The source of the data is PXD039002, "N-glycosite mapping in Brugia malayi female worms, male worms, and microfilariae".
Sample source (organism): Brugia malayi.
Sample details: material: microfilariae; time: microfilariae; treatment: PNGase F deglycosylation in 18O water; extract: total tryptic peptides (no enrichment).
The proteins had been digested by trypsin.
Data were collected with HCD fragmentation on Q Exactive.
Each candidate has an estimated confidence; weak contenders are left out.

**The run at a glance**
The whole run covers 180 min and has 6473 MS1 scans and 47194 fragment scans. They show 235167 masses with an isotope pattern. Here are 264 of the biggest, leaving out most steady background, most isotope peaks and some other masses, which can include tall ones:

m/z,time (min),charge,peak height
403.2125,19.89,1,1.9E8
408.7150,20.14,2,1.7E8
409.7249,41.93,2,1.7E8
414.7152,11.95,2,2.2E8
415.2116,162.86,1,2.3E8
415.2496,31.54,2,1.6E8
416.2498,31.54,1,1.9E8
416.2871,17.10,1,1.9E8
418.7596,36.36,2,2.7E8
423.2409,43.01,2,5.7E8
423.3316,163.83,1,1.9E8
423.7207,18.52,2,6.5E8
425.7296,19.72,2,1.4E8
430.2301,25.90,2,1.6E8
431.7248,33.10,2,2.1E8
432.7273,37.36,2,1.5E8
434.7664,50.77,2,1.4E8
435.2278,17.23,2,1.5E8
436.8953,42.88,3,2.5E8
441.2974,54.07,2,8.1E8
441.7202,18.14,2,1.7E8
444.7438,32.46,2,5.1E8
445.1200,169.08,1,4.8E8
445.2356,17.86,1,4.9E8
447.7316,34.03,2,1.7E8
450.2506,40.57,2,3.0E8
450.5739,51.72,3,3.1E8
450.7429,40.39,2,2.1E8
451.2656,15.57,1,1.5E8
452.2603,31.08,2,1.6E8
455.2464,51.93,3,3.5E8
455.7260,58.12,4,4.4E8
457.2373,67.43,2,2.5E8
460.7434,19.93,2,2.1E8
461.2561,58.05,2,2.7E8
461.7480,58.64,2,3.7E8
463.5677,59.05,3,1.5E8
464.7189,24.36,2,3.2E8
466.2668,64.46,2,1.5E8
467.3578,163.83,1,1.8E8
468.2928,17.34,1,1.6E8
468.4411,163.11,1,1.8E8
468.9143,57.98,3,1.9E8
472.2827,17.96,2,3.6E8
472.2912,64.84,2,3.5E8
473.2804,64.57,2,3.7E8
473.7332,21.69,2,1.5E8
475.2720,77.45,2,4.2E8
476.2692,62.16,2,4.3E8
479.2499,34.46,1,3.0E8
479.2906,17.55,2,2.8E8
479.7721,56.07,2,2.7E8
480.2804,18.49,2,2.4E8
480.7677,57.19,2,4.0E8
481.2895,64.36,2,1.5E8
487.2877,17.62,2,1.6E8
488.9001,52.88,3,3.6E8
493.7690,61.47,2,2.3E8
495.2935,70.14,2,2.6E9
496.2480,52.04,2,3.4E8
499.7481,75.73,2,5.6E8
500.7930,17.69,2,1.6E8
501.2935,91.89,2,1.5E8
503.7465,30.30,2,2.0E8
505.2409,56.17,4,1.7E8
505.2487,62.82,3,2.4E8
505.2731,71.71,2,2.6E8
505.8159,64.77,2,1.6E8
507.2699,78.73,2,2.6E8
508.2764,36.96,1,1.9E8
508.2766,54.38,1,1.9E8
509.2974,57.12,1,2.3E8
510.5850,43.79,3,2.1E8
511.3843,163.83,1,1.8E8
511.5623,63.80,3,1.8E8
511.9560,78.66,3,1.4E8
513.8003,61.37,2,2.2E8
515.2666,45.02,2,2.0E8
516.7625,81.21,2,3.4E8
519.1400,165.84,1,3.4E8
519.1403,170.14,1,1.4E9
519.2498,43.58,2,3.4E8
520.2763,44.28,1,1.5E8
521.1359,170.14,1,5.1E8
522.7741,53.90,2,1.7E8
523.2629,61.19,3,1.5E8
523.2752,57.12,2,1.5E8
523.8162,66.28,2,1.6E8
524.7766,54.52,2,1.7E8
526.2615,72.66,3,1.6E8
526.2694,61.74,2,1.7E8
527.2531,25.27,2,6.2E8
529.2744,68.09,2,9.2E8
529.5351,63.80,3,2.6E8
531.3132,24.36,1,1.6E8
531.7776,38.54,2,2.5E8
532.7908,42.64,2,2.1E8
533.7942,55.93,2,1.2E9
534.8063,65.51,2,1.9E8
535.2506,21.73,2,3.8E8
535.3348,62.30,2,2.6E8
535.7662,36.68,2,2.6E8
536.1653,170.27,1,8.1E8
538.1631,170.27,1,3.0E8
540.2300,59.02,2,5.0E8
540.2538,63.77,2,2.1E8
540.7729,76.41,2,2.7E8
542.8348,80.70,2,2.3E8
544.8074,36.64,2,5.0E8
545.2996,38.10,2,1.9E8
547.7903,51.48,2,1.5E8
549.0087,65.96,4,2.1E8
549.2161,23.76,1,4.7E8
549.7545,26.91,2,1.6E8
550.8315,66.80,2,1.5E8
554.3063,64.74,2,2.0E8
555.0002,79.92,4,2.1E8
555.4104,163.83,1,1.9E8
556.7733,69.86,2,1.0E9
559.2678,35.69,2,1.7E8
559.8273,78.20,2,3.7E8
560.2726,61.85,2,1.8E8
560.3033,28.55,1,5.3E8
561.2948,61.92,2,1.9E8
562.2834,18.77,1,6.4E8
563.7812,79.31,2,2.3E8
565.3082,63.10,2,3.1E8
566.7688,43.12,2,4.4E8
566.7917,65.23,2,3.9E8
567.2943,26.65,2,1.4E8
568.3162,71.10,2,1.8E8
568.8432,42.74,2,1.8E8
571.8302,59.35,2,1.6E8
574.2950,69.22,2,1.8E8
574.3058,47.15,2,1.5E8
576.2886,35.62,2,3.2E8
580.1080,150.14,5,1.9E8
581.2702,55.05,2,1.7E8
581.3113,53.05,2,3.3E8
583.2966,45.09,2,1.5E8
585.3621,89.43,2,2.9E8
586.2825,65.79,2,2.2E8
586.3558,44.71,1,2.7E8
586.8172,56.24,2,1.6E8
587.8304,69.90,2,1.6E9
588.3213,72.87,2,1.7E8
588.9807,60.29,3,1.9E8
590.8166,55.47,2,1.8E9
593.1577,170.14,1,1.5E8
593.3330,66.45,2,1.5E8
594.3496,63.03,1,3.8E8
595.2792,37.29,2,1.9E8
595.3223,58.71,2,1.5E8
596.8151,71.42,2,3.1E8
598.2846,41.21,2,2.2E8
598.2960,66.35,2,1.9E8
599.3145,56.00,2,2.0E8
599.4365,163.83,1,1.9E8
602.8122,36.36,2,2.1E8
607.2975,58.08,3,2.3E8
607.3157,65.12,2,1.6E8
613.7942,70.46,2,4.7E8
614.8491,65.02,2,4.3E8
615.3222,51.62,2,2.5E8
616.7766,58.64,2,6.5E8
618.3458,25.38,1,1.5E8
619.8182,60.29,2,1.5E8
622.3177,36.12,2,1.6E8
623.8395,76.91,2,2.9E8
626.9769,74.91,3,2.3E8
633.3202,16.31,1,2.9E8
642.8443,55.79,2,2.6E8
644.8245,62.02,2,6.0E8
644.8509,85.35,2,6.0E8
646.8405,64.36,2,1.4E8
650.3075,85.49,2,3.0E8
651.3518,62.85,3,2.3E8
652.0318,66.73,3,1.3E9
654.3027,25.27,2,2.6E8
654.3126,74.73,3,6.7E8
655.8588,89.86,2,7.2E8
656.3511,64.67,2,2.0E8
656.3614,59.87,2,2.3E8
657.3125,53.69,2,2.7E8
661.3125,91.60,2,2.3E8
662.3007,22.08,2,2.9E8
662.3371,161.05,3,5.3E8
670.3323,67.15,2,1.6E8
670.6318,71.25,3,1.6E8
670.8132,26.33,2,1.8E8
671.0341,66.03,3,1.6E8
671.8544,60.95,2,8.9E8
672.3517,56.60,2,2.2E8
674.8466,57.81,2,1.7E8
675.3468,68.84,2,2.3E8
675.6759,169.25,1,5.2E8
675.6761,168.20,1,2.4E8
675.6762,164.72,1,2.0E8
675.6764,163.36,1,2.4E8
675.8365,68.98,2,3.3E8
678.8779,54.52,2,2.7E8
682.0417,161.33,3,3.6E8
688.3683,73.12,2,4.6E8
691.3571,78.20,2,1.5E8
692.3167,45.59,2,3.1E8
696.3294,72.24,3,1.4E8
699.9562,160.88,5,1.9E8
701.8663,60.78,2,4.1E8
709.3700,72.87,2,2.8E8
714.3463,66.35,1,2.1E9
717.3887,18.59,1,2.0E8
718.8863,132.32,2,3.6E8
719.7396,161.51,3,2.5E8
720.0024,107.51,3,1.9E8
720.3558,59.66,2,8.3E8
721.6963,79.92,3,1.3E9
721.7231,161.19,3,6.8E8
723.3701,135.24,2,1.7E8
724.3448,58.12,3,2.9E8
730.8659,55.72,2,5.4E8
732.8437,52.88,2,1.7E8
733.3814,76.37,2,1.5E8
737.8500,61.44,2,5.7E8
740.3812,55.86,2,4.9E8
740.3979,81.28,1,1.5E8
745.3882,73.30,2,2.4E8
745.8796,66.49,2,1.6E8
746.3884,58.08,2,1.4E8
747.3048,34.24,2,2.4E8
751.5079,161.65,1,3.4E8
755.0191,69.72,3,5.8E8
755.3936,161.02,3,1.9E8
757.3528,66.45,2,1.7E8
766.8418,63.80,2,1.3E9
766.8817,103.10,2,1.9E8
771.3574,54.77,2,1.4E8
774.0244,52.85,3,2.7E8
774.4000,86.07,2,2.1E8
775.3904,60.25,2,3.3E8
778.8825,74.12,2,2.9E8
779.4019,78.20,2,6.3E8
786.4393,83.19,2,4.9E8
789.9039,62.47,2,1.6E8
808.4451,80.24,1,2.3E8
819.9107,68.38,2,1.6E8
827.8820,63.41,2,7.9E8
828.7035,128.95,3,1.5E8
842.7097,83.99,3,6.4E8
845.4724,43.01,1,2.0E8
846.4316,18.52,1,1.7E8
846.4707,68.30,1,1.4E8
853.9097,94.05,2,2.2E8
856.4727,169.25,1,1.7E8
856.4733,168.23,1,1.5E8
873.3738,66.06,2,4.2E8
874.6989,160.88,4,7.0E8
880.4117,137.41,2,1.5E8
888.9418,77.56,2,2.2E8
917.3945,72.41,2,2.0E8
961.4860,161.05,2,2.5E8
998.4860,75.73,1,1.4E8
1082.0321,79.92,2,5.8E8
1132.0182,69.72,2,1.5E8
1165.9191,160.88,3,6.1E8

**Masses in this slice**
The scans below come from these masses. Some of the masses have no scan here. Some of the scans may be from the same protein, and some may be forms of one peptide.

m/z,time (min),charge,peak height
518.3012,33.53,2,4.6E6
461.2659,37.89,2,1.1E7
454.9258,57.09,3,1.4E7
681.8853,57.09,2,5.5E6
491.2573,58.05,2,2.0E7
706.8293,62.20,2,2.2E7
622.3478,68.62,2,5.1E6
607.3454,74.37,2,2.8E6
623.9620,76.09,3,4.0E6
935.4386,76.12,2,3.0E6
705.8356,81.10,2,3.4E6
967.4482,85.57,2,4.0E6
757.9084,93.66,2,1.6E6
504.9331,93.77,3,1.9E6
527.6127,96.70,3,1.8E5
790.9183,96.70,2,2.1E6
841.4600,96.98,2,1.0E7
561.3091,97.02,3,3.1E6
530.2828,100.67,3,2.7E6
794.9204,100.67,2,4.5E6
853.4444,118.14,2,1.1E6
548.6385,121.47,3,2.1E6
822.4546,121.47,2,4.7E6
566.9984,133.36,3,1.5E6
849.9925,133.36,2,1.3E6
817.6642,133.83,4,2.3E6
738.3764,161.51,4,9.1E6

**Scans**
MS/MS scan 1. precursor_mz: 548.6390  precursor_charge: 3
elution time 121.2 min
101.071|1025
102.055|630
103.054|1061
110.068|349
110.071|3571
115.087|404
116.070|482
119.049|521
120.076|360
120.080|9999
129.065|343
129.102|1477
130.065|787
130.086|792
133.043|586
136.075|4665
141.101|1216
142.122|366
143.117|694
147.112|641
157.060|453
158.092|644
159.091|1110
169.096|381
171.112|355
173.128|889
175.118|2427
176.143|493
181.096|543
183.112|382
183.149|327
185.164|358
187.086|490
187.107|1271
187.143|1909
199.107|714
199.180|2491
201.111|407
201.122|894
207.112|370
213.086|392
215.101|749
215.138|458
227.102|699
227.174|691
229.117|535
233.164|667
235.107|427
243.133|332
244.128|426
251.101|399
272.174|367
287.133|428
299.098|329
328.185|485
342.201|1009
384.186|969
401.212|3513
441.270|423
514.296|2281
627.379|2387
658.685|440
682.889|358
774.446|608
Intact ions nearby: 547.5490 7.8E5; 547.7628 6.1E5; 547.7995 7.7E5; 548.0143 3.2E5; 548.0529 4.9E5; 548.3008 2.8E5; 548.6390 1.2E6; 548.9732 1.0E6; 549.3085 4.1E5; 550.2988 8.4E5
Assigned peaks: {"y1+ +R": 175.118, "y3+ +PE": 401.212, "y3++": 201.111, "y4+ +I": 514.296, "y5+ +I": 627.379, "y6+ +F": 774.446, "b2+ +LL": 227.174, "b3+ +D": 342.201, "b4+ +V": 441.270, "y1-NH3+": 158.092, "y2-NH3+": 287.133, "y3-NH3+": 384.186, "a2+": 199.180, "internal DV-CO": 187.107, "internal PE-CO": 199.107, "internal LD-CO": 201.122, "internal SF-CO": 207.112, "internal DV": 215.101, "internal PE": 227.102, "internal LD": 229.117, "internal SF": 235.107, "internal LDV": 328.185, "immonium E": 102.055, "immonium F": 120.080}
Top candidate: LLDVLDNSFIIPER - near certain, 99%
Protein: Elongation factor Tu, mitochondrial (Bma-tufm-1, A0A4E9F3W6)

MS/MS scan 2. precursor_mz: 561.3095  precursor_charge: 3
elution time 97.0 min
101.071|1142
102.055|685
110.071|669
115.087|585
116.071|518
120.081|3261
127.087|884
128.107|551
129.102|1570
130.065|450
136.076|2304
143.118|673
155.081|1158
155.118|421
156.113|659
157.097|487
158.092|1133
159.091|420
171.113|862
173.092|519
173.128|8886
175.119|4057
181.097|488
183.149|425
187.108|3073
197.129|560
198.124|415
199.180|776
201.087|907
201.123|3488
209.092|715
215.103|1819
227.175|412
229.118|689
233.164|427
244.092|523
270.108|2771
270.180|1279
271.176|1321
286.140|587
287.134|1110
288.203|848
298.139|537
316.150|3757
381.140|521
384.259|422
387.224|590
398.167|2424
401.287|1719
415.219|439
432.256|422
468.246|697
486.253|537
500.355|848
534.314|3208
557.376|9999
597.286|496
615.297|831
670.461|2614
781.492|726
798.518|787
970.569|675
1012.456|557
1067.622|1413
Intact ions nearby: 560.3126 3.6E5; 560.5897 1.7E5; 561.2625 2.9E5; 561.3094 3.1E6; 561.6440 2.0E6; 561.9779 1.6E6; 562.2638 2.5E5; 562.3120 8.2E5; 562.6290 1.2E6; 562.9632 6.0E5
Assigned peaks: {"y1+ +R": 175.119, "y2+ +L": 288.203, "y3+ +L": 401.287, "y4+ +V": 500.355, "y5+ +G": 557.376, "y6+ +L": 670.461, "y7+ +Q": 798.518, "y9+ +GD": 970.569, "y10+ +P": 1067.622, "y10++": 534.314, "b2+ +SL": 201.123, "b3+ +D": 316.150, "b4+ +V": 415.219, "b5+ +A": 486.253, "b6+ +E": 615.297, "b10+": 1012.456, "y1-NH3+": 158.092, "y2-NH3+": 271.176, "y3-NH3+": 384.259, "y7-NH3+": 781.492, "b3-H2O+": 298.139, "b5-H2O+": 468.246, "b6-H2O+": 597.286, "a2+": 173.128, "a4+": 387.224, "internal PG-CO": 127.087, "internal GV-CO": 129.102, "internal VA-CO": 143.118, "internal PG": 155.081, "internal GV": 157.097, "internal VA": 171.113, "internal AE-CO": 173.092, "internal DV-CO": 187.108, "internal LL-CO": 199.180, "internal AE": 201.087, "internal DV": 215.103, "internal LL": 227.175, "internal LD": 229.118, "internal DQ": 244.092, "internal PGD": 270.108, "internal LGV": 270.180, "internal DVA": 286.140, "internal PGDQ": 398.167, "immonium Q": 101.071, "immonium E": 102.055}
Top candidate: SLDVAEPGDQLGVLLR - near certain, 99%
Protein: Elongation factor Tu, mitochondrial (Bma-tufm-1, A0A4E9F3W6)

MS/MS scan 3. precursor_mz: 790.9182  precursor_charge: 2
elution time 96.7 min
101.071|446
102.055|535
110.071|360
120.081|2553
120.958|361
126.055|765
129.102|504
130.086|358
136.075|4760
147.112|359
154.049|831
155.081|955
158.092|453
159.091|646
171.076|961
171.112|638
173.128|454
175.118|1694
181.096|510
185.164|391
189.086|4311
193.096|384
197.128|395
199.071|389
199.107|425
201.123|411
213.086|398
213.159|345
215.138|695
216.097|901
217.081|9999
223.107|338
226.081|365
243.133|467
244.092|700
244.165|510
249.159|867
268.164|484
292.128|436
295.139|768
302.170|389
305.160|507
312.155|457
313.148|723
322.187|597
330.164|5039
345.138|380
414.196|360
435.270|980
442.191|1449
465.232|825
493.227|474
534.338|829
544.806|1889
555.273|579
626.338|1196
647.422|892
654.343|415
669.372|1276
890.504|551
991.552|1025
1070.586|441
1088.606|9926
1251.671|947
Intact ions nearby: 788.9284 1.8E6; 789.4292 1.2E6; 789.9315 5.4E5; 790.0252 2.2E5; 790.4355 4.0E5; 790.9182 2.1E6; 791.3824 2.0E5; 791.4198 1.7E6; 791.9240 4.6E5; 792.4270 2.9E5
Assigned peaks: {"y1+ +R": 175.118, "y2+ +F": 322.187, "y3+ +I": 435.270, "y4+ +V": 534.338, "y5+ +L": 647.422, "y7+ +NE": 890.504, "y8+ +T": 991.552, "y9+ +P": 1088.606, "y9++": 544.806, "y10+ +Y": 1251.671, "y10++": 626.338, "b2+ +SE": 217.081, "b3+ +L": 330.164, "b4+ +Y": 493.227, "y1-NH3+": 158.092, "y2-NH3+": 305.160, "y9-H2O+": 1070.586, "b2-H2O+": 199.071, "b3-H2O+": 312.155, "a2+": 189.086, "a3+": 302.170, "a4+": 465.232, "internal PT-CO": 171.112, "internal PT-H2O": 181.096, "internal LV-CO": 185.164, "internal PT": 199.107, "internal LV": 213.159, "internal EL-CO": 215.138, "internal TN": 216.097, "internal NE-H2O": 226.081, "internal EL": 243.133, "internal NE": 244.092, "internal PTN-H2O": 295.139, "internal PTN": 313.148, "internal TNE": 345.138, "internal PTNE": 442.191, "internal PTNEL": 555.273, "internal PTNELV": 654.343, "immonium E": 102.055, "immonium F": 120.081, "immonium Y": 136.075}
Top candidate: SELYPTNELVIFR - near certain, 99%
Protein: BTB/POZ domain containing protein (Bm8155, A0A0K0JUX9)

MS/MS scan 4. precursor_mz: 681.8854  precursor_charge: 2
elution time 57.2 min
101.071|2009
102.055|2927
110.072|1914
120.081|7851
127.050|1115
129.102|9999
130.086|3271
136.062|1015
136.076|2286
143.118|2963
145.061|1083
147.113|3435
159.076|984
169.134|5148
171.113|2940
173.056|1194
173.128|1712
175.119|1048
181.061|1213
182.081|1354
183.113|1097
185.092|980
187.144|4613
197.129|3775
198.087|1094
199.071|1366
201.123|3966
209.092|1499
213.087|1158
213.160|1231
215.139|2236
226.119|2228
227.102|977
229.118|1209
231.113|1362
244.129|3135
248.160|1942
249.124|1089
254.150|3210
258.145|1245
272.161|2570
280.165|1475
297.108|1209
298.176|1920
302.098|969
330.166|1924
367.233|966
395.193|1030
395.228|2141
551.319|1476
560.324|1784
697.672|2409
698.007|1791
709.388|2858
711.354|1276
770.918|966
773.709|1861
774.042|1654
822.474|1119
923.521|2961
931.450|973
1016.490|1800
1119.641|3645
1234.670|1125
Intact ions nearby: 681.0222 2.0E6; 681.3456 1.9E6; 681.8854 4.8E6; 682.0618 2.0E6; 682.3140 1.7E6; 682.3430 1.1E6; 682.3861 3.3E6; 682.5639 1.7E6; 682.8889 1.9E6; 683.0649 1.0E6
Assigned peaks: {"y1+ +K": 147.113, "y2+ +T": 248.160, "y3+ +F": 395.228, "y5+ +GV": 551.319, "y7+ +GT": 709.388, "y8+ +I": 822.474, "y9+ +T": 923.521, "y11+ +PV": 1119.641, "y11++": 560.324, "y12+ +D": 1234.670, "b2+ +KD": 244.129, "y1-H2O+": 129.102, "y1-NH3+": 130.086, "b2-H2O+": 226.119, "b2-NH3+": 227.102, "internal TIG-H2O": 254.150, "internal TGV": 258.145, "internal TIG": 272.161, "internal PVT-H2O": 280.165, "internal PVT": 298.176, "immonium F": 120.081}
Top candidate: KDPVTIGTGVFTK - near certain, 99%
Protein: Elongation factor Tu, mitochondrial (Bma-tufm-1, A0A4E9F3W6)

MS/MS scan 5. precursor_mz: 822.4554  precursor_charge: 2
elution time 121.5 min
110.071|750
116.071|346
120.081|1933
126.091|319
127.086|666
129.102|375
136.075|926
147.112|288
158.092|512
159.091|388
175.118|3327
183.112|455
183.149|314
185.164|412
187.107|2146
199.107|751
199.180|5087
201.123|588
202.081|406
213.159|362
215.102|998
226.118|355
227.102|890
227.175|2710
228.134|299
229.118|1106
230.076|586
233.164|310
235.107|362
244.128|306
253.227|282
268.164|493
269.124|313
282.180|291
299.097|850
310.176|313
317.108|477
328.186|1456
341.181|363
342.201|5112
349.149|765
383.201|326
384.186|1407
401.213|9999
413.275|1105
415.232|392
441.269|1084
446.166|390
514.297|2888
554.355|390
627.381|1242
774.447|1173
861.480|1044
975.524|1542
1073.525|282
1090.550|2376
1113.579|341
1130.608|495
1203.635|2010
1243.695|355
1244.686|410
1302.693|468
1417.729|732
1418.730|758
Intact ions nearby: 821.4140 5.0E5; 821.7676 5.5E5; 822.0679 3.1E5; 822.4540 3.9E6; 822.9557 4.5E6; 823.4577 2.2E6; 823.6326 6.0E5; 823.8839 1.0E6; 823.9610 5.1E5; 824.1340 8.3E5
Same neutral mass as scan 1, in a different charge state and at about the same time. Recurring here: that scan's b2+, b3+, b4+, y1+, y3+, y4+, y5+ and y6+.
Assigned peaks: {"y1+ +R": 175.118, "y3+ +PE": 401.213, "y4+ +I": 514.297, "y5+ +I": 627.381, "y6+ +F": 774.447, "y7+ +S": 861.480, "y8+ +N": 975.524, "y9+ +D": 1090.550, "y10+ +L": 1203.635, "y11+ +V": 1302.693, "y12+ +D": 1417.729, "b2+ +LL": 227.175, "b3+ +D": 342.201, "b4+ +V": 441.269, "b5+ +L": 554.355, "b10+": 1130.608, "b11+ +I": 1243.695, "y1-NH3+": 158.092, "y3-H2O+": 383.201, "y3-NH3+": 384.186, "y9-NH3+": 1073.525, "b10-NH3+": 1113.579, "a2+": 199.180, "a4+": 413.275, "internal VL-CO": 185.164, "internal DV-CO": 187.107, "internal PE-CO": 199.107, "internal LD-CO": 201.123, "internal NS": 202.081, "internal VL": 213.159, "internal DV": 215.102, "internal PE": 227.102, "internal LD": 229.118, "internal DN": 230.076, "internal SF": 235.107, "internal DNS-H2O": 299.097, "internal DNS": 317.108, "internal LDV": 328.186, "internal NSF": 349.149, "immonium F": 120.081, "y12+ M+1": 1418.730}
Top candidate: LLDVLDNSFIIPER - near certain, 99%
Protein: Elongation factor Tu, mitochondrial (Bma-tufm-1, A0A4E9F3W6)

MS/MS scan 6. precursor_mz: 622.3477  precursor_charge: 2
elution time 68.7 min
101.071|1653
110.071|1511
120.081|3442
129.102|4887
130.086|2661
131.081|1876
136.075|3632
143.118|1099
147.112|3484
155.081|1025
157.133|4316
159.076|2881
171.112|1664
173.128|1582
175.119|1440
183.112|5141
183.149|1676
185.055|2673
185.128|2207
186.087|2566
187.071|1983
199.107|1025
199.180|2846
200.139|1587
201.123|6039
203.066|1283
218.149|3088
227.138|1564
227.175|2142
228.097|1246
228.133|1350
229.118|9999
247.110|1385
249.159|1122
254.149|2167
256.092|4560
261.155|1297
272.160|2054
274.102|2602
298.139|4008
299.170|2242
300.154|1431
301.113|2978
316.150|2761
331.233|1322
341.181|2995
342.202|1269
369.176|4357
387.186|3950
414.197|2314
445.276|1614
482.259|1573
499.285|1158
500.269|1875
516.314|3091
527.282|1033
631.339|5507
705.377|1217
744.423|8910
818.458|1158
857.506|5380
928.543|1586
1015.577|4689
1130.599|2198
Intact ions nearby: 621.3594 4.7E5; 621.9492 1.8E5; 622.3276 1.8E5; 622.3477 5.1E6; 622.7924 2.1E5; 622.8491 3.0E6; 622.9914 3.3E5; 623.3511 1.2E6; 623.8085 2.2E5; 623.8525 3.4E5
Assigned peaks: {"y1+ +K": 147.112, "y2+ +A": 218.149, "y3+ +L": 331.233, "y4+ +N": 445.276, "y5+ +A": 516.314, "y6+ +D": 631.339, "y7+ +L": 744.423, "y8+ +L": 857.506, "y9+ +A": 928.543, "y10+ +S": 1015.577, "y11+ +D": 1130.599, "b2+ +ID": 229.118, "b3+ +S": 316.150, "b4+ +A": 387.186, "b5+ +L": 500.269, "y1-H2O+": 129.102, "y1-NH3+": 130.086, "y2-H2O+": 200.139, "y5-NH3+": 499.285, "b3-H2O+": 298.139, "b4-H2O+": 369.176, "b5-H2O+": 482.259, "a2+": 201.123, "internal SA-CO": 131.081, "internal AL-CO": 157.133, "internal SA": 159.076, "internal DS-H2O": 185.055, "internal AL": 185.128, "internal AN": 186.087, "internal DA": 187.071, "internal LL-CO": 199.180, "internal DS": 203.066, "internal LL": 227.175, "internal NL": 228.133, "internal SAL-H2O": 254.149, "internal DSA-H2O": 256.092, "internal SAL": 272.160, "internal DSA": 274.102, "internal ANL": 299.170, "internal LDA": 300.154, "internal DAN": 301.113, "internal LLD": 342.202, "internal LDAN": 414.197}
Top candidate: IDSALLDANLAK - near certain, 99%
Protein: KH domain containing protein (Bma-akap-1, A0A4E9F537)

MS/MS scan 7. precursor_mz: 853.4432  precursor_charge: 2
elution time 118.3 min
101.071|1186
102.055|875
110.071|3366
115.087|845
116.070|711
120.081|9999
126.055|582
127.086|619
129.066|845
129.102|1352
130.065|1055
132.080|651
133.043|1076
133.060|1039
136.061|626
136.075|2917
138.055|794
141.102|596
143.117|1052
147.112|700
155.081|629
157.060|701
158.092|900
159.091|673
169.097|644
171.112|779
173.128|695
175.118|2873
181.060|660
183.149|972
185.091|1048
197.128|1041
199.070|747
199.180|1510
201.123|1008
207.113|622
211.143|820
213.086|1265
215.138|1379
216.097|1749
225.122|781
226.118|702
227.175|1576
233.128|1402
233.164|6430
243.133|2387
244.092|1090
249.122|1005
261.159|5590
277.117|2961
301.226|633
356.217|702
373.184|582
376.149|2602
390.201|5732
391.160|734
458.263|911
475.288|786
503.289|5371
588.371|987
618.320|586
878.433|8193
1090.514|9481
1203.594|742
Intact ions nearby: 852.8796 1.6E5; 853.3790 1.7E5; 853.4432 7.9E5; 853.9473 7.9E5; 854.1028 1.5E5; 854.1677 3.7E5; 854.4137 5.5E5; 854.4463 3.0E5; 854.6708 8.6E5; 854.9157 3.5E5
Assigned peaks: {"y1+ +R": 175.118, "y5+": 618.320, "y7+ +PY": 878.433, "y9+ +PD": 1090.514, "b2+ +LF": 261.159, "b3+ +E": 390.201, "b4+ +L": 503.289, "b10+": 1203.594, "y1-NH3+": 158.092, "y3-NH3+": 373.184, "a2+": 233.164, "a4+": 475.288, "internal IS-CO": 173.128, "internal LP-CO": 183.149, "internal PD-CO": 185.091, "internal LL-CO": 199.180, "internal IS": 201.123, "internal LP": 211.143, "internal PD": 213.086, "internal EL-CO": 215.138, "internal SQ": 216.097, "internal EL-H2O": 225.122, "internal LL": 227.175, "internal EL": 243.133, "internal FE-CO": 249.122, "internal FE": 277.117, "internal ELL": 356.217, "internal DPY": 376.149, "immonium Q": 101.071, "immonium E": 102.055, "immonium F": 120.081, "immonium Y": 136.075}
Top candidate: LFELLPDPYDISQR - near certain, 99%
Protein: 1810034M08Rik protein, putative (Bm6162, A0A0H5S2X3)

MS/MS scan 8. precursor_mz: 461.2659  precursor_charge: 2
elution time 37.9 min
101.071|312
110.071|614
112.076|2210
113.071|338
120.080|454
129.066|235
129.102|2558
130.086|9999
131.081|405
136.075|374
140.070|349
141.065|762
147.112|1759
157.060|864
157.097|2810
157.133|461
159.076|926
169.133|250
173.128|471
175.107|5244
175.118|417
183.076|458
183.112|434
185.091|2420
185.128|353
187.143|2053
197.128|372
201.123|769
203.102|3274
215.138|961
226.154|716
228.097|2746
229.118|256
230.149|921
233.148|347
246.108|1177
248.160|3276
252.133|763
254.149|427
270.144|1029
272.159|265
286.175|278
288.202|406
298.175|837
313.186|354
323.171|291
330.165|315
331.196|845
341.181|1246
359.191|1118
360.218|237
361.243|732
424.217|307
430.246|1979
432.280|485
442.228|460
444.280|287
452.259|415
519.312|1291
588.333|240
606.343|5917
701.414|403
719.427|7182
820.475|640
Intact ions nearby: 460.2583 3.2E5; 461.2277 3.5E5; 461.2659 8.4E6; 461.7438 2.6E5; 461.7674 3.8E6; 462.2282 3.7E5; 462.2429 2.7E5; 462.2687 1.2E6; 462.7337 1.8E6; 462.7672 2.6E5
Assigned peaks: {"y1+ +K": 147.112, "y2+ +T": 248.160, "y3+ +I": 361.243, "y4+ +A": 432.280, "y5+ +S": 519.312, "y6+ +S": 606.343, "y7+ +L": 719.427, "y7++": 360.218, "y8+ +T": 820.475, "b2+ +TT": 203.102, "y1-H2O+": 129.102, "y1-NH3+": 130.086, "y2-H2O+": 230.149, "y6-H2O+": 588.333, "y7-H2O+": 701.414, "b2-H2O+": 185.091, "b3-H2O+": 298.175, "a2+": 175.107, "precursor-H2O++": 452.259, "internal SA-CO": 131.081, "internal SA-H2O": 141.065, "internal AI-CO": 157.133, "internal SA": 159.076, "internal LS-CO": 173.128, "internal LS-H2O": 183.112, "internal AI": 185.128, "internal TL-CO": 187.143, "internal TL-H2O": 197.128, "internal LS": 201.123, "internal TL": 215.138, "internal SSA-H2O": 228.097, "internal SSA": 246.108, "internal SAI-H2O": 254.149, "internal SAI": 272.159, "internal AIT": 286.175, "internal LSSA": 359.191}
Top candidate: TTLSSAITK - near certain, 99%
Protein: Elongation factor Tu, mitochondrial (Bma-tufm-1, A0A4E9F3W6)

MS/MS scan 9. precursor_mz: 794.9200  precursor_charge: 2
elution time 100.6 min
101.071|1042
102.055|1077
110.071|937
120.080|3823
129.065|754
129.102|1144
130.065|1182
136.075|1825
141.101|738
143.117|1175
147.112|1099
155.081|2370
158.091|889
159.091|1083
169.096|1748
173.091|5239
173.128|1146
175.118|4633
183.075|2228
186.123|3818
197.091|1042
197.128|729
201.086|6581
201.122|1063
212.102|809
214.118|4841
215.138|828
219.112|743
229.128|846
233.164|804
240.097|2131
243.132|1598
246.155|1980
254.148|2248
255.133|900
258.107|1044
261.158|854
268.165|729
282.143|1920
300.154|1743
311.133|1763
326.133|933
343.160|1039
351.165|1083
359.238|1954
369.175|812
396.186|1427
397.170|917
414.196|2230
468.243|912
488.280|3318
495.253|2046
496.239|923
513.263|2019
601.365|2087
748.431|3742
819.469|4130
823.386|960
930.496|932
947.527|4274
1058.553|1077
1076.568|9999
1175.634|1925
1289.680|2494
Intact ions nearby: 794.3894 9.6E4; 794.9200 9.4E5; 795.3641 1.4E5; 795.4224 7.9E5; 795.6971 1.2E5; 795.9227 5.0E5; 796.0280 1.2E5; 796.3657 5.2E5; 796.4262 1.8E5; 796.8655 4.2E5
Assigned peaks: {"y1+ +R": 175.118, "y2+ +A": 246.155, "y3+ +I": 359.238, "y4+ +E": 488.280, "y5+ +I": 601.365, "y6+ +F": 748.431, "y7+ +A": 819.469, "y8+ +Q": 947.527, "y9+ +E": 1076.568, "y10+ +V": 1175.634, "y11+ +N": 1289.680, "b2+ +EA": 201.086, "b3+ +V": 300.154, "b4+ +N": 414.196, "b5+ +V": 513.263, "y1-NH3+": 158.091, "y2-NH3+": 229.128, "y8-NH3+": 930.496, "y9-H2O+": 1058.553, "b2-H2O+": 183.075, "b3-H2O+": 282.143, "b4-H2O+": 396.186, "b4-NH3+": 397.170, "b5-H2O+": 495.253, "b5-NH3+": 496.239, "b8-H2O+": 823.386, "a1+": 102.055, "a2+": 173.091, "internal VN-CO": 186.123, "internal VN": 214.118, "internal IE-CO": 215.138, "internal AF": 219.112, "internal FI-CO": 233.164, "internal EQ-H2O": 240.097, "internal IE": 243.132, "internal EQ": 258.107, "internal FI": 261.158, "internal NVE": 343.160, "immonium Q": 101.071, "immonium F": 120.080}
Top candidate: EAVNVEQAFIEIAR - near certain, 99%
Protein: BMA-RAB-7, isoform c (Bma-rab-7, A0A1P6BLP4)

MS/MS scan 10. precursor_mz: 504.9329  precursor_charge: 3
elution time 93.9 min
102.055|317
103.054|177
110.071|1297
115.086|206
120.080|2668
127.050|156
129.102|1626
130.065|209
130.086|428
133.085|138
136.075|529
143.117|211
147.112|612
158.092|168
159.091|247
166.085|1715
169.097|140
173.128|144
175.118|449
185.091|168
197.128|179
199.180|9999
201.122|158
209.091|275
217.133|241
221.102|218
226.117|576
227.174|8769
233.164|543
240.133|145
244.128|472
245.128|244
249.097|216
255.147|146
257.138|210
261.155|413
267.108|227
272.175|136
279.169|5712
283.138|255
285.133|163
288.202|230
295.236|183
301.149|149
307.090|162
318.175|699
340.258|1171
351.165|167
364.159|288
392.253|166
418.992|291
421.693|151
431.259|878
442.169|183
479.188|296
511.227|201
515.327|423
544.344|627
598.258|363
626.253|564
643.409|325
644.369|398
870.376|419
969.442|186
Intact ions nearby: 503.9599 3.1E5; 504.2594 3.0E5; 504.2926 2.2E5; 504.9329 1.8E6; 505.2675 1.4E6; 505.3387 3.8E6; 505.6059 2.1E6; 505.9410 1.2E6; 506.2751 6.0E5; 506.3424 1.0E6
Assigned peaks: {"y1+ +K": 147.112, "y2+ +N": 261.155, "y3+ +G": 318.175, "y4+ +L": 431.259, "y5+ +L": 544.344, "y6+ +V": 643.409, "b4+": 479.188, "b5+ +F": 626.253, "b7+ +PF": 870.376, "b8+ +V": 969.442, "y1-H2O+": 129.102, "y1-NH3+": 130.086, "y2-NH3+": 244.128, "y3-NH3+": 301.149, "a2+": 185.091, "a5+": 598.258, "internal PEH": 364.159, "internal PEHF": 511.227, "immonium E": 102.055, "immonium H": 110.071, "immonium F": 120.080}
Top candidate: DPEHFPFVLLGNK - near certain, 99%
Protein: BMA-RAB-7, isoform c (Bma-rab-7, A0A1P6BLP4)

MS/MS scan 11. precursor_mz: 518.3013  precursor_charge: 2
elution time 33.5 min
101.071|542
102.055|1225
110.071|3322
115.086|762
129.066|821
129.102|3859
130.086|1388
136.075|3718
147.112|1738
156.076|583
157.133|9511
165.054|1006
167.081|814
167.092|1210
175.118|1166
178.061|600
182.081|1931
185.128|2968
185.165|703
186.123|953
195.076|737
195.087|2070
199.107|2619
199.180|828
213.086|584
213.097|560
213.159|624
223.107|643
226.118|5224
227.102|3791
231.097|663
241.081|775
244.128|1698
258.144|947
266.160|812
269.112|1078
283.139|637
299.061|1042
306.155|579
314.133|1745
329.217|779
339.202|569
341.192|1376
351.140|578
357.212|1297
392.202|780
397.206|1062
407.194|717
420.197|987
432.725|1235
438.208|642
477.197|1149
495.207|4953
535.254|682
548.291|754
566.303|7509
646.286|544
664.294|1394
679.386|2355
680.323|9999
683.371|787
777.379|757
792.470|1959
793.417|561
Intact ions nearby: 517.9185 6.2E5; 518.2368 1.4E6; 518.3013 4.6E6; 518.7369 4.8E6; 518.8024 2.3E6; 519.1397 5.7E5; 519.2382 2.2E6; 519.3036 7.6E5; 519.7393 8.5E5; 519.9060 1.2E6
Assigned peaks: {"y1+ +K": 147.112, "y3+ +GH": 341.192, "y5+ +PQ": 566.303, "y6+ +L": 679.386, "y7+ +L": 792.470, "b3+ +GSV": 244.128, "b4+ +L": 357.212, "y1-H2O+": 129.102, "y1-NH3+": 130.086, "y2-H2O+": 266.160, "b3-H2O+": 226.118, "b4-H2O+": 339.202, "a4+": 329.217, "internal PQG": 283.139, "internal PQGH": 420.197, "immonium Q": 101.071, "immonium H": 110.071}
Top candidate: GSVLLPQGHK - near certain, 99%
Protein: Elongation factor Tu, mitochondrial (Bma-tufm-1, A0A4E9F3W6)

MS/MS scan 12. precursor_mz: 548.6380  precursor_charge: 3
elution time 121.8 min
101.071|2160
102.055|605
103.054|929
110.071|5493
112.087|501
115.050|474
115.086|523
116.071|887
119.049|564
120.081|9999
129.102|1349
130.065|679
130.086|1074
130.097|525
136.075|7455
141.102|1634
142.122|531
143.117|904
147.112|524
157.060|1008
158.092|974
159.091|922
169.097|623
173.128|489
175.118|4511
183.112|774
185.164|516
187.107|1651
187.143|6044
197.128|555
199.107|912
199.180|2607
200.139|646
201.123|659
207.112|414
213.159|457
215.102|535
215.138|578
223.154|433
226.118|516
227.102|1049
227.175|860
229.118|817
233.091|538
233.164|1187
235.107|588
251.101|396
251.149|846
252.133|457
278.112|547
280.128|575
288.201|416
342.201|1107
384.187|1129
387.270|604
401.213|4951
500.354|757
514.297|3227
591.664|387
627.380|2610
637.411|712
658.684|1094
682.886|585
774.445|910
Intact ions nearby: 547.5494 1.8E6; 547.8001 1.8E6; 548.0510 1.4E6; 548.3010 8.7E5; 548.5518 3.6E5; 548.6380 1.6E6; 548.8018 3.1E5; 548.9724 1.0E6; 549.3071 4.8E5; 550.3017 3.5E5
The same precursor as scan 1. The peaks in common include scan 1's b2+, b3+, y1+, y3+, y4+, y5+ and y6+.
Assigned peaks: {"y1+ +R": 175.118, "y3+ +PE": 401.213, "y4+ +I": 514.297, "y5+ +I": 627.380, "y6+ +F": 774.445, "b2+ +LL": 227.175, "b3+ +D": 342.201, "y1-NH3+": 158.092, "y3-NH3+": 384.187, "a2+": 199.180, "immonium E": 102.055, "immonium R-NH3": 112.087, "immonium F": 120.081}
Top candidate: LLDVLDNSFIIPER - near certain, 99%
Protein: Elongation factor Tu, mitochondrial (Bma-tufm-1, A0A4E9F3W6)

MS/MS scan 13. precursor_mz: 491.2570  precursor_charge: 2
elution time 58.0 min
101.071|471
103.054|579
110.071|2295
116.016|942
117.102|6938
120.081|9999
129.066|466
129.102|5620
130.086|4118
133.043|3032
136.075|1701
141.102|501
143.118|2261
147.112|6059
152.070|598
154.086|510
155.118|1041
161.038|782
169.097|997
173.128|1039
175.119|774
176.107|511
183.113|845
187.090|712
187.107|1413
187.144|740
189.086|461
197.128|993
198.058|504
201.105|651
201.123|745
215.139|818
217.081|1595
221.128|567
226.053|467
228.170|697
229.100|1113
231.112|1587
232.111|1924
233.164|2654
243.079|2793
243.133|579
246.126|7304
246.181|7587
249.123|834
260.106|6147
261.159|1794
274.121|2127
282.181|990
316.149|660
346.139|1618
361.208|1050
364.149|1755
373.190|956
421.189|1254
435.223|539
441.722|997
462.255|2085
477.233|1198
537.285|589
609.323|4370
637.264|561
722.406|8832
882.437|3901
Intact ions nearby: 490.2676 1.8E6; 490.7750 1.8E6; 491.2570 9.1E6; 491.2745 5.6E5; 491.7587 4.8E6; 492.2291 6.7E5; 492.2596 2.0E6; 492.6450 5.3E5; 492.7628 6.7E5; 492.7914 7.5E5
Assigned peaks: {"y1+ +K": 147.112, "y2+ +V": 246.181, "y3+ +D": 361.208, "y4+ +T": 462.255, "y5+ +F": 609.323, "y6+ +L": 722.406, "y7+ +C(cam)": 882.437, "y7++": 441.722, "b2+ +VC(cam)": 260.106, "b3+ +L": 373.190, "y1-H2O+": 129.102, "y1-NH3+": 130.086, "y2-H2O+": 228.170, "a2+": 232.111, "internal TD-CO": 189.086, "internal TD": 217.081, "internal FT-CO": 221.128, "internal FT-H2O": 231.112, "internal LF-CO": 233.164, "internal C(cam)L-CO": 246.126, "internal FT": 249.123, "internal LF": 261.159, "internal C(cam)L": 274.121, "internal TDV": 316.149, "internal FTD-H2O": 346.139, "internal FTD": 364.149, "internal C(cam)LF": 421.189, "internal LFTD": 477.233, "immonium F": 120.081, "immonium C(cam)": 133.043}
Top candidate: VC(cam)LFTDVK - near certain, 99%
Protein: 1810034M08Rik protein, putative (Bm6162, A0A0H5S2X3)

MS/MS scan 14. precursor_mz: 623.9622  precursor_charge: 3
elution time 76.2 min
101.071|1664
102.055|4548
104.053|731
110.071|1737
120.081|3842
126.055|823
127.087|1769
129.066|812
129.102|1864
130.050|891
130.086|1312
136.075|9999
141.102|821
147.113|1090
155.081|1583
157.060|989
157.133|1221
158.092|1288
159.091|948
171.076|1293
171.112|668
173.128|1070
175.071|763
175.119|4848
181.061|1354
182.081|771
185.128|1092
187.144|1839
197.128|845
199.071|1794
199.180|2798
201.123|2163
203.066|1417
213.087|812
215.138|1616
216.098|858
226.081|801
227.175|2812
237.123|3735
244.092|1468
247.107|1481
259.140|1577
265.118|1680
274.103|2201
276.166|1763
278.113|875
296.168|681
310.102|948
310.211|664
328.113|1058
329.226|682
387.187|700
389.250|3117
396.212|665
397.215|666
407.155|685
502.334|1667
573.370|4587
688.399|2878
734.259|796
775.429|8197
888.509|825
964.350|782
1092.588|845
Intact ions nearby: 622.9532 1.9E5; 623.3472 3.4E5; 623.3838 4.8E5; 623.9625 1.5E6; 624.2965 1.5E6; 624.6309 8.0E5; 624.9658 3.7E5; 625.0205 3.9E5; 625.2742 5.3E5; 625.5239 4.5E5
Assigned peaks: {"y1+ +R": 175.119, "y2+ +T": 276.166, "y3+ +I": 389.250, "y4+ +I": 502.334, "y5+ +A": 573.370, "y6+ +D": 688.399, "y7+ +S": 775.429, "y8+ +I": 888.509, "y1-NH3+": 158.092, "y2-NH3+": 259.140, "b2-H2O+": 199.071, "b3-H2O+": 328.113, "b6-H2O+": 734.259, "b8-H2O+": 964.350, "a1+": 102.055, "internal AI-CO": 157.133, "internal IS-CO": 173.128, "internal SD-CO": 175.071, "internal AI": 185.128, "internal TI-CO": 187.144, "internal TI-H2O": 197.128, "internal II-CO": 199.180, "internal IS": 201.123, "internal SD": 203.066, "internal TI": 215.138, "internal NE-CO": 216.098, "internal NE-H2O": 226.081, "internal II": 227.175, "internal NE": 244.092, "internal SDA": 274.103, "internal YN": 278.113, "internal ISDA": 387.187, "internal EYN": 407.155, "immonium Y": 136.075}
Top candidate: ESEYNEETISDAIITR - near certain, 99%
Protein: 1810034M08Rik protein, putative (Bm6162, A0A0H5S2X3)

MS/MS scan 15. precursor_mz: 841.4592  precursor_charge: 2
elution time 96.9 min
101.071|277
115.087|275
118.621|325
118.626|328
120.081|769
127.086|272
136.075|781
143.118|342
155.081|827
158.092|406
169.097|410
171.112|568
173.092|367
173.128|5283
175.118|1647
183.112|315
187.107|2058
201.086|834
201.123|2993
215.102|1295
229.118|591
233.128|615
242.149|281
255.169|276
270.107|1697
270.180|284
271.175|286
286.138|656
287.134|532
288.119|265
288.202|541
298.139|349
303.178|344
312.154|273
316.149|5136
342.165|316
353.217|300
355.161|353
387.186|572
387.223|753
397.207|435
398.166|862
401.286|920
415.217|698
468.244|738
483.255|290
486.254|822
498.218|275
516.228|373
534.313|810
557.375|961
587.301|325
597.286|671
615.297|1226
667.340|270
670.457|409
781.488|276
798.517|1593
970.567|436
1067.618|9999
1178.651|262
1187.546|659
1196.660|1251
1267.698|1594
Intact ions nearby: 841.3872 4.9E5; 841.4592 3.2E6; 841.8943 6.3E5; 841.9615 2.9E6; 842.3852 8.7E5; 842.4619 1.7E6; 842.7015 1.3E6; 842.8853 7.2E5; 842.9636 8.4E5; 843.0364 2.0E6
Same neutral mass as scan 2, at another charge and at about the same time. Recurring here: scan 2's y2+, y3+, y5+, y6+, y7+, y9+, y10+ and y10++.
Assigned peaks: {"y1+ +R": 175.118, "y2+ +L": 288.202, "y3+ +L": 401.286, "y5+ +GV": 557.375, "y6+ +L": 670.457, "y7+ +Q": 798.517, "y9+ +GD": 970.567, "y10+ +P": 1067.618, "y10++": 534.313, "y11+ +E": 1196.660, "y12+ +A": 1267.698, "b2+ +SL": 201.123, "b3+ +D": 316.149, "b4+ +V": 415.217, "b5+ +A": 486.254, "b6+ +E": 615.297, "y1-NH3+": 158.092, "y2-NH3+": 271.175, "y7-NH3+": 781.488, "y11-H2O+": 1178.651, "b2-H2O+": 183.112, "b3-H2O+": 298.139, "b4-H2O+": 397.207, "b5-H2O+": 468.244, "b6-H2O+": 597.286, "a2+": 173.128, "a4+": 387.223, "a6+": 587.301, "internal PG-CO": 127.086, "internal VA-CO": 143.118, "internal PG": 155.081, "internal VA": 171.112, "internal AE-CO": 173.092, "internal DV-CO": 187.107, "internal AE": 201.086, "internal DV": 215.102, "internal LD": 229.118, "internal QL": 242.149, "internal PGD": 270.107, "internal LGV": 270.180, "internal DVA": 286.138, "internal AEPG": 355.161, "internal PGDQ": 398.166, "immonium Q": 101.071}
Top candidate: SLDVAEPGDQLGVLLR - near certain, 99%
Protein: Elongation factor Tu, mitochondrial (Bma-tufm-1, A0A4E9F3W6)

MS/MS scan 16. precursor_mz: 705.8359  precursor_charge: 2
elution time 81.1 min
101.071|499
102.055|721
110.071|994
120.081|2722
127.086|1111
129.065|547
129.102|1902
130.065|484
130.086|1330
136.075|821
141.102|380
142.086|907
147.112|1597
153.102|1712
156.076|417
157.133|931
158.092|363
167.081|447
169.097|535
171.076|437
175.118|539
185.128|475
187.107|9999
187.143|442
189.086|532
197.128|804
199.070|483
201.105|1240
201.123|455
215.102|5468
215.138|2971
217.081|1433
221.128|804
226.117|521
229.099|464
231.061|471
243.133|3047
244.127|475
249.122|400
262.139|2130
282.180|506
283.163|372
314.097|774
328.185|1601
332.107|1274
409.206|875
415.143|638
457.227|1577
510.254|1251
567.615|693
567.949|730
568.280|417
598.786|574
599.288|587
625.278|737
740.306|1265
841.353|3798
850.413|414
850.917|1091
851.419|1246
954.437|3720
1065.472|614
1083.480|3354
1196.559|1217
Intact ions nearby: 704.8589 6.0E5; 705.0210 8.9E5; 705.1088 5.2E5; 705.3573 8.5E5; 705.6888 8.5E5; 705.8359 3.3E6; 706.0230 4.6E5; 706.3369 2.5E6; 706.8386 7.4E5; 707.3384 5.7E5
Assigned peaks: no ion series assigned
Top candidate: unassigned

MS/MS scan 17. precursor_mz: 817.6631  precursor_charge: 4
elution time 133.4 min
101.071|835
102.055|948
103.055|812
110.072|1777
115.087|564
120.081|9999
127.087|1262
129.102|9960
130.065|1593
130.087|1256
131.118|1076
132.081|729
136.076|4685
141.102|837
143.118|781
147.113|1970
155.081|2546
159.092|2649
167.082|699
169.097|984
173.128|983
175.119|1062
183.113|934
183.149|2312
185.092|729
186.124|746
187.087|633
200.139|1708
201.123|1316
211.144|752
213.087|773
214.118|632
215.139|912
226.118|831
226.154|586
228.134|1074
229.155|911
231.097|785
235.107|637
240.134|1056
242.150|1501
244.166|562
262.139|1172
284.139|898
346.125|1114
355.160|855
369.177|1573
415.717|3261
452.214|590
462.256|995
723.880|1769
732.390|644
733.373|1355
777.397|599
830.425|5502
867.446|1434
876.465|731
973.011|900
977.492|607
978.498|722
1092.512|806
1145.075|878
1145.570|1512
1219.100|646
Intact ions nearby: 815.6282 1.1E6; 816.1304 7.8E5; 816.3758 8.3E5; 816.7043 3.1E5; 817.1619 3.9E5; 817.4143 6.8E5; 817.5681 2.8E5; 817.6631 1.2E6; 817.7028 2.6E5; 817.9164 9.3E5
Assigned peaks: no ion series assigned
Top candidate: none found

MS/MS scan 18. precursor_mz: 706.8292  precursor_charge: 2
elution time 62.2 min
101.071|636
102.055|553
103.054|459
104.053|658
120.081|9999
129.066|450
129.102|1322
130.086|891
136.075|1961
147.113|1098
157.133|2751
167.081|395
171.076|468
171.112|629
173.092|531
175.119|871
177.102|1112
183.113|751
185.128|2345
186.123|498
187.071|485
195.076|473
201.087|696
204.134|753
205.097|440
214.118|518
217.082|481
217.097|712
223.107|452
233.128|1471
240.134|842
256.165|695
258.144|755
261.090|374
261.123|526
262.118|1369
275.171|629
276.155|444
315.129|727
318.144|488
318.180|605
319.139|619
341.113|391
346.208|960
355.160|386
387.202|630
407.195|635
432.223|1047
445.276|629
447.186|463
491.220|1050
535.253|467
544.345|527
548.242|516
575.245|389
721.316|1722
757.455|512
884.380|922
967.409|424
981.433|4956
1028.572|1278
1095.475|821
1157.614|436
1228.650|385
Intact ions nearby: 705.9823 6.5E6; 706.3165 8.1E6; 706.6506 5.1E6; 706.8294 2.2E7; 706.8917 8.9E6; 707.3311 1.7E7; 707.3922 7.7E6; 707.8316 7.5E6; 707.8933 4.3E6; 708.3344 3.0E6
Assigned peaks: {"y1+ +K": 147.113, "y2+ +E": 276.155, "y3+ +M": 407.195, "y4+ +Q": 535.253, "y6+ +GE": 721.316, "y7+ +Y": 884.380, "y8+ +P": 981.433, "y8++": 491.220, "y9+ +N": 1095.475, "y9++": 548.242, "b2+ +LG": 171.112, "b3+ +F": 318.180, "b4+ +N": 432.223, "y1-H2O+": 129.102, "y1-NH3+": 130.086, "y2-H2O+": 258.144, "internal GF-CO": 177.102, "internal GE": 187.071, "internal GF": 205.097, "internal PY-CO": 233.128, "internal ME": 261.090, "internal PY": 261.123, "internal FN": 262.118, "internal GEQ": 315.129, "internal PYG": 318.144, "internal GFN": 319.139, "internal PYGE": 447.186, "internal PYGEQ": 575.245, "immonium Q": 101.071, "immonium E": 102.055, "immonium M": 104.053, "immonium F": 120.081, "immonium Y": 136.075}
Top candidate: LGFNPYGEQMEK - near certain, 99%
Protein: Elongation factor Tu, mitochondrial (Bma-tufm-1, A0A4E9F3W6)

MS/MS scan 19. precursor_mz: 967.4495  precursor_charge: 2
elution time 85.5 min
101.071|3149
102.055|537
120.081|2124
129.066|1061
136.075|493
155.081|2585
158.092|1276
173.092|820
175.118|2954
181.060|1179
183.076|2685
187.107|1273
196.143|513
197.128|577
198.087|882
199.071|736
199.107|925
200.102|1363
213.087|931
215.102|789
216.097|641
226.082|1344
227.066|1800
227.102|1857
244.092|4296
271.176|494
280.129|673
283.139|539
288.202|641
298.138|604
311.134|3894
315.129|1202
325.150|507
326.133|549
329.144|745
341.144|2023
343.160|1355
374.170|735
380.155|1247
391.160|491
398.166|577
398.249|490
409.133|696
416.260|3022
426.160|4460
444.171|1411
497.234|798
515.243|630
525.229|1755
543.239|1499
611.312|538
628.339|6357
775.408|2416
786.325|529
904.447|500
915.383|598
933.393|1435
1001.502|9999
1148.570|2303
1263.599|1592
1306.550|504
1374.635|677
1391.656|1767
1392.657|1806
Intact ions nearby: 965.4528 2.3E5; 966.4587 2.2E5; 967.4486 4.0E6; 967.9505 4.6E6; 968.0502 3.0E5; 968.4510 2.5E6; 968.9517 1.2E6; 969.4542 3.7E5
Assigned peaks: {"y1+ +R": 175.118, "y2+ +I": 288.202, "y3+ +Q": 416.260, "y5+ +PD": 628.339, "y6+ +F": 775.408, "y7+ +E": 904.447, "y8+ +P": 1001.502, "y9+ +F": 1148.570, "y10+ +D": 1263.599, "y11+ +Q": 1391.656, "b3+ +EAQ": 329.144, "b4+ +D": 444.171, "b5+ +V": 543.239, "b7+ +QD": 786.325, "b8+ +F": 933.393, "b11+ +PEF": 1306.550, "y1-NH3+": 158.092, "y2-NH3+": 271.176, "y3-H2O+": 398.249, "y5-NH3+": 611.312, "y11-NH3+": 1374.635, "b2-H2O+": 183.076, "b3-H2O+": 311.134, "b4-H2O+": 426.160, "b5-H2O+": 525.229, "b8-H2O+": 915.383, "a1+": 102.055, "a2+": 173.092, "a5+": 515.243, "internal DV-CO": 187.107, "internal PE-CO": 199.107, "internal AQ": 200.102, "internal PD": 213.087, "internal DV": 215.102, "internal QD-CO": 216.097, "internal PE": 227.102, "internal QD": 244.092, "internal AQD": 315.129, "internal PDQ": 341.144, "internal QDV": 343.160, "internal FPE": 374.170, "internal QDF": 391.160, "immonium Q": 101.071, "immonium F": 120.081, "y11+ M+1": 1392.657}
Top candidate: EAQDVQDFPEFPDQIR - near certain, 99%
Protein: BMA-RAB-7, isoform c (Bma-rab-7, A0A1P6BLP4)

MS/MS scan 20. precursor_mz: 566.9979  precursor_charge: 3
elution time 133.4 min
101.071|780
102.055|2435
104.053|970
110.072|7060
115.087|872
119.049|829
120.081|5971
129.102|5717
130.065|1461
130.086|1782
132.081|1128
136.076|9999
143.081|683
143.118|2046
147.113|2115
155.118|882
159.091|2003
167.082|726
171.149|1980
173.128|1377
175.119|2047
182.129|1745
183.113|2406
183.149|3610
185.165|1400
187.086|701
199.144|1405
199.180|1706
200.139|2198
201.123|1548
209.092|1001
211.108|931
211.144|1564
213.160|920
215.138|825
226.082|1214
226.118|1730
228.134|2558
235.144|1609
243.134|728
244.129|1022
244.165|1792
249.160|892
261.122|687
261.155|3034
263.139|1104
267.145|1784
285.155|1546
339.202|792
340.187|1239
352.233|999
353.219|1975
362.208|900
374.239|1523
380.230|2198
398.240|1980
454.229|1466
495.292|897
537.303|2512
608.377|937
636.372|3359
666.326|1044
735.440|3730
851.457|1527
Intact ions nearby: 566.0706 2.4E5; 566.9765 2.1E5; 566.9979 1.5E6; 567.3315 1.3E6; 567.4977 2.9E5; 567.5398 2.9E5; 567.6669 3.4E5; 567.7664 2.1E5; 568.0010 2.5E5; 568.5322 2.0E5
Assigned peaks: {"y1+ +K": 147.113, "y2+ +N": 261.155, "y3+ +L": 374.239, "y4+ +Y": 537.303, "y5+ +V": 636.372, "y6+ +V": 735.440, "b2+ +QV": 228.134, "b3+ +G": 285.155, "b4+ +I": 398.240, "b5+ +P": 495.292, "b6+ +L": 608.377, "b8+ +EN": 851.457, "y1-H2O+": 129.102, "y1-NH3+": 130.086, "y2-NH3+": 244.129, "b2-NH3+": 211.108, "b3-H2O+": 267.145, "b4-H2O+": 380.230, "a1+": 101.071, "a2+": 200.139, "internal PLE": 340.187, "internal VVY": 362.208, "internal PLEN": 454.229, "immonium E": 102.055, "immonium Y": 136.076}
Top candidate: QVGIPLENIVVYLNK - near certain, 99%
Protein: Elongation factor Tu, mitochondrial (Bma-tufm-1, A0A4E9F3W6)

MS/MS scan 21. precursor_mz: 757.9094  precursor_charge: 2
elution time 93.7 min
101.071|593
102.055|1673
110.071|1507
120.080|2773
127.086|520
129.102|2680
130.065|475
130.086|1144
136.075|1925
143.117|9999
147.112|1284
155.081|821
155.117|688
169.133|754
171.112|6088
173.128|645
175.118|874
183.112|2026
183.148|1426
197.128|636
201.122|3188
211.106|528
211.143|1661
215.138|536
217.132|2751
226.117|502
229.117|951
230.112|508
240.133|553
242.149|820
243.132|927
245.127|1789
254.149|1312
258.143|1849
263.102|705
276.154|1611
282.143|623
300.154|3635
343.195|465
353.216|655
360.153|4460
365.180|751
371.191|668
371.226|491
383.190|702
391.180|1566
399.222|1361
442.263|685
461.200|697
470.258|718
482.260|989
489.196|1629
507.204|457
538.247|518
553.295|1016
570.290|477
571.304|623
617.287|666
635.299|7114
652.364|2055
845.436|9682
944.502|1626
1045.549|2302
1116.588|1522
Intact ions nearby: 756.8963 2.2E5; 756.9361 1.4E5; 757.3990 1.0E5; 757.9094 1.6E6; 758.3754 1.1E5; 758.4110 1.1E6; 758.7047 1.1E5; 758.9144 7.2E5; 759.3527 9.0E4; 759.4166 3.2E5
Assigned peaks: {"y1+ +K": 147.112, "y2+ +E": 276.154, "y3+ +D": 391.180, "y4+ +F": 538.247, "y5+ +P": 635.299, "y7+ +PL": 845.436, "y8+ +V": 944.502, "y9+ +T": 1045.549, "y10+ +A": 1116.588, "b2+ +GI": 171.112, "b3+ +E": 300.154, "b4+ +V": 399.222, "b5+ +A": 470.258, "b6+ +T": 571.304, "y1-H2O+": 129.102, "y1-NH3+": 130.086, "y2-H2O+": 258.143, "y5-H2O+": 617.287, "b3-H2O+": 282.143, "b6-H2O+": 553.295, "b7-H2O+": 652.364, "a2+": 143.117, "a4+": 371.226, "a5+": 442.263, "internal VP-CO": 169.133, "internal TV-CO": 173.128, "internal TV-H2O": 183.112, "internal PL-CO": 183.148, "internal VP": 197.128, "internal TV": 201.122, "internal EV-H2O": 211.106, "internal PL": 211.143, "internal IE-CO": 215.138, "internal PF-CO": 217.132, "internal EV": 229.117, "internal IE": 243.132, "internal PF": 245.127, "internal FD": 263.102, "internal PFD": 360.153, "internal PFDE": 489.196, "internal PLPFD": 570.290, "immonium E": 102.055, "immonium F": 120.080}
Top candidate: GIEVATVPLPFDEK - near certain, 99%
Protein: BTB/POZ domain containing protein (Bm8155, A0A0K0JUX9)

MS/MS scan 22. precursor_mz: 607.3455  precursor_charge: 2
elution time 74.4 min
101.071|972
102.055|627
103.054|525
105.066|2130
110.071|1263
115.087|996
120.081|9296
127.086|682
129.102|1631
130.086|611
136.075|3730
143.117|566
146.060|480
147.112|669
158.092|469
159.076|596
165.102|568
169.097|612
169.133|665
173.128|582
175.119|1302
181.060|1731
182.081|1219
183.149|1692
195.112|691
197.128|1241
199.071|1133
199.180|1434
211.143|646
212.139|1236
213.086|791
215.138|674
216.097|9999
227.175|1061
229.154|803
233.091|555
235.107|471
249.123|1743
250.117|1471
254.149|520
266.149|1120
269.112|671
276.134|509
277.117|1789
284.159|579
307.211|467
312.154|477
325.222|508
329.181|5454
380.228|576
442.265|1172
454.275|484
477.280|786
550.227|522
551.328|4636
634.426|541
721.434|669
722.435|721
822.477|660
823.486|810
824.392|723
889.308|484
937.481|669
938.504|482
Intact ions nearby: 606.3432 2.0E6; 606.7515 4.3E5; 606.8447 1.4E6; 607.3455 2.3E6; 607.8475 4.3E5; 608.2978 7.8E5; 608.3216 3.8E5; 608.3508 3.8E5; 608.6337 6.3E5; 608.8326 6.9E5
Assigned peaks: {"y1+ +Y": 182.081, "y2+ +S": 269.112, "b3+ +KPV": 325.222, "b6+ +PVL": 634.426, "b3-H2O+": 307.211, "immonium Y": 136.075}
Top candidate: KPVPVLPDVSY - toss-up, 55%; anything else - toss-up, 45%
Protein: BTB/POZ domain containing protein (Bm8155, A0A0K0JUX9), if the peptide is right

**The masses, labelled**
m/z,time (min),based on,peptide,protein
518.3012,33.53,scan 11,GSVLLPQGHK,Bma-tufm-1
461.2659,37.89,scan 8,TTLSSAITK,Bma-tufm-1
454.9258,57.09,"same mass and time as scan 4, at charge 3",KDPVTIGTGVFTK,Bma-tufm-1
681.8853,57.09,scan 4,KDPVTIGTGVFTK,Bma-tufm-1
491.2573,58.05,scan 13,VC(cam)LFTDVK,"1810034M08Rik protein, putative (A0A0H5S2X3)"
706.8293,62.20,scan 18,LGFNPYGEQMEK,Bma-tufm-1
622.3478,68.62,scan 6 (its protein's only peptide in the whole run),IDSALLDANLAK,Bma-akap-1 (rests on one peptide)
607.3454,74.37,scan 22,KPVPVLPDVSY (uncertain),"BTB/POZ domain containing protein (A0A0K0JUX9), if the peptide is right"
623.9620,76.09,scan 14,ESEYNEETISDAIITR,"1810034M08Rik protein, putative (A0A0H5S2X3)"
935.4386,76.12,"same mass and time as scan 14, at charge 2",ESEYNEETISDAIITR,"1810034M08Rik protein, putative (A0A0H5S2X3)"
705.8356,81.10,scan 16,unknown,-
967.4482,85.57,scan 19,EAQDVQDFPEFPDQIR,Bma-rab-7
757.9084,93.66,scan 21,GIEVATVPLPFDEK,BTB/POZ domain containing protein (A0A0K0JUX9)
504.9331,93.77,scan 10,DPEHFPFVLLGNK,Bma-rab-7
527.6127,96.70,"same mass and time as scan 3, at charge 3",SELYPTNELVIFR,BTB/POZ domain containing protein (A0A0K0JUX9)
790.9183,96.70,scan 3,SELYPTNELVIFR,BTB/POZ domain containing protein (A0A0K0JUX9)
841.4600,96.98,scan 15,SLDVAEPGDQLGVLLR,Bma-tufm-1
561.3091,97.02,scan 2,SLDVAEPGDQLGVLLR,Bma-tufm-1
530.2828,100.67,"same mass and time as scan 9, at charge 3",EAVNVEQAFIEIAR,Bma-rab-7
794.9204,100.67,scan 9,EAVNVEQAFIEIAR,Bma-rab-7
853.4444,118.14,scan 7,LFELLPDPYDISQR,"1810034M08Rik protein, putative (A0A0H5S2X3)"
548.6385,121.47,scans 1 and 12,LLDVLDNSFIIPER,Bma-tufm-1
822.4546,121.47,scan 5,LLDVLDNSFIIPER,Bma-tufm-1
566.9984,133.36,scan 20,QVGIPLENIVVYLNK,Bma-tufm-1
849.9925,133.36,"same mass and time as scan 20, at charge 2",QVGIPLENIVVYLNK,Bma-tufm-1
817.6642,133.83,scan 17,unknown,-
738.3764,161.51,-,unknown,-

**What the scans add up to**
- Scans 1, 2, 4, 5, 8, 11, 12, 15, 18 and 20: 7 peptides of Elongation factor Tu, mitochondrial (Bma-tufm-1, A0A4E9F3W6). These scans cover residues 70-78, 169-183, 239-252, 313-328, 338-347, 427-439 and 465-476 of its 502 residues.
- Scans 3 and 21: 2 peptides of BTB/POZ domain containing protein (Bm8155, A0A0K0JUX9). These scans cover residues 212-224 and 444-457 of its 497 residues. Scan 22 may belong here too.
- Scans 7, 13 and 14: 3 peptides of 1810034M08Rik protein, putative (Bm6162, A0A0H5S2X3). These scans cover residues 20-33, 38-45 and 173-188 of its 195 residues.
- Scans 9, 10 and 19: 3 peptides of BMA-RAB-7, isoform c (Bma-rab-7, A0A1P6BLP4). These scans cover residues 118-130, 163-176 and 182-197 of its 212 residues.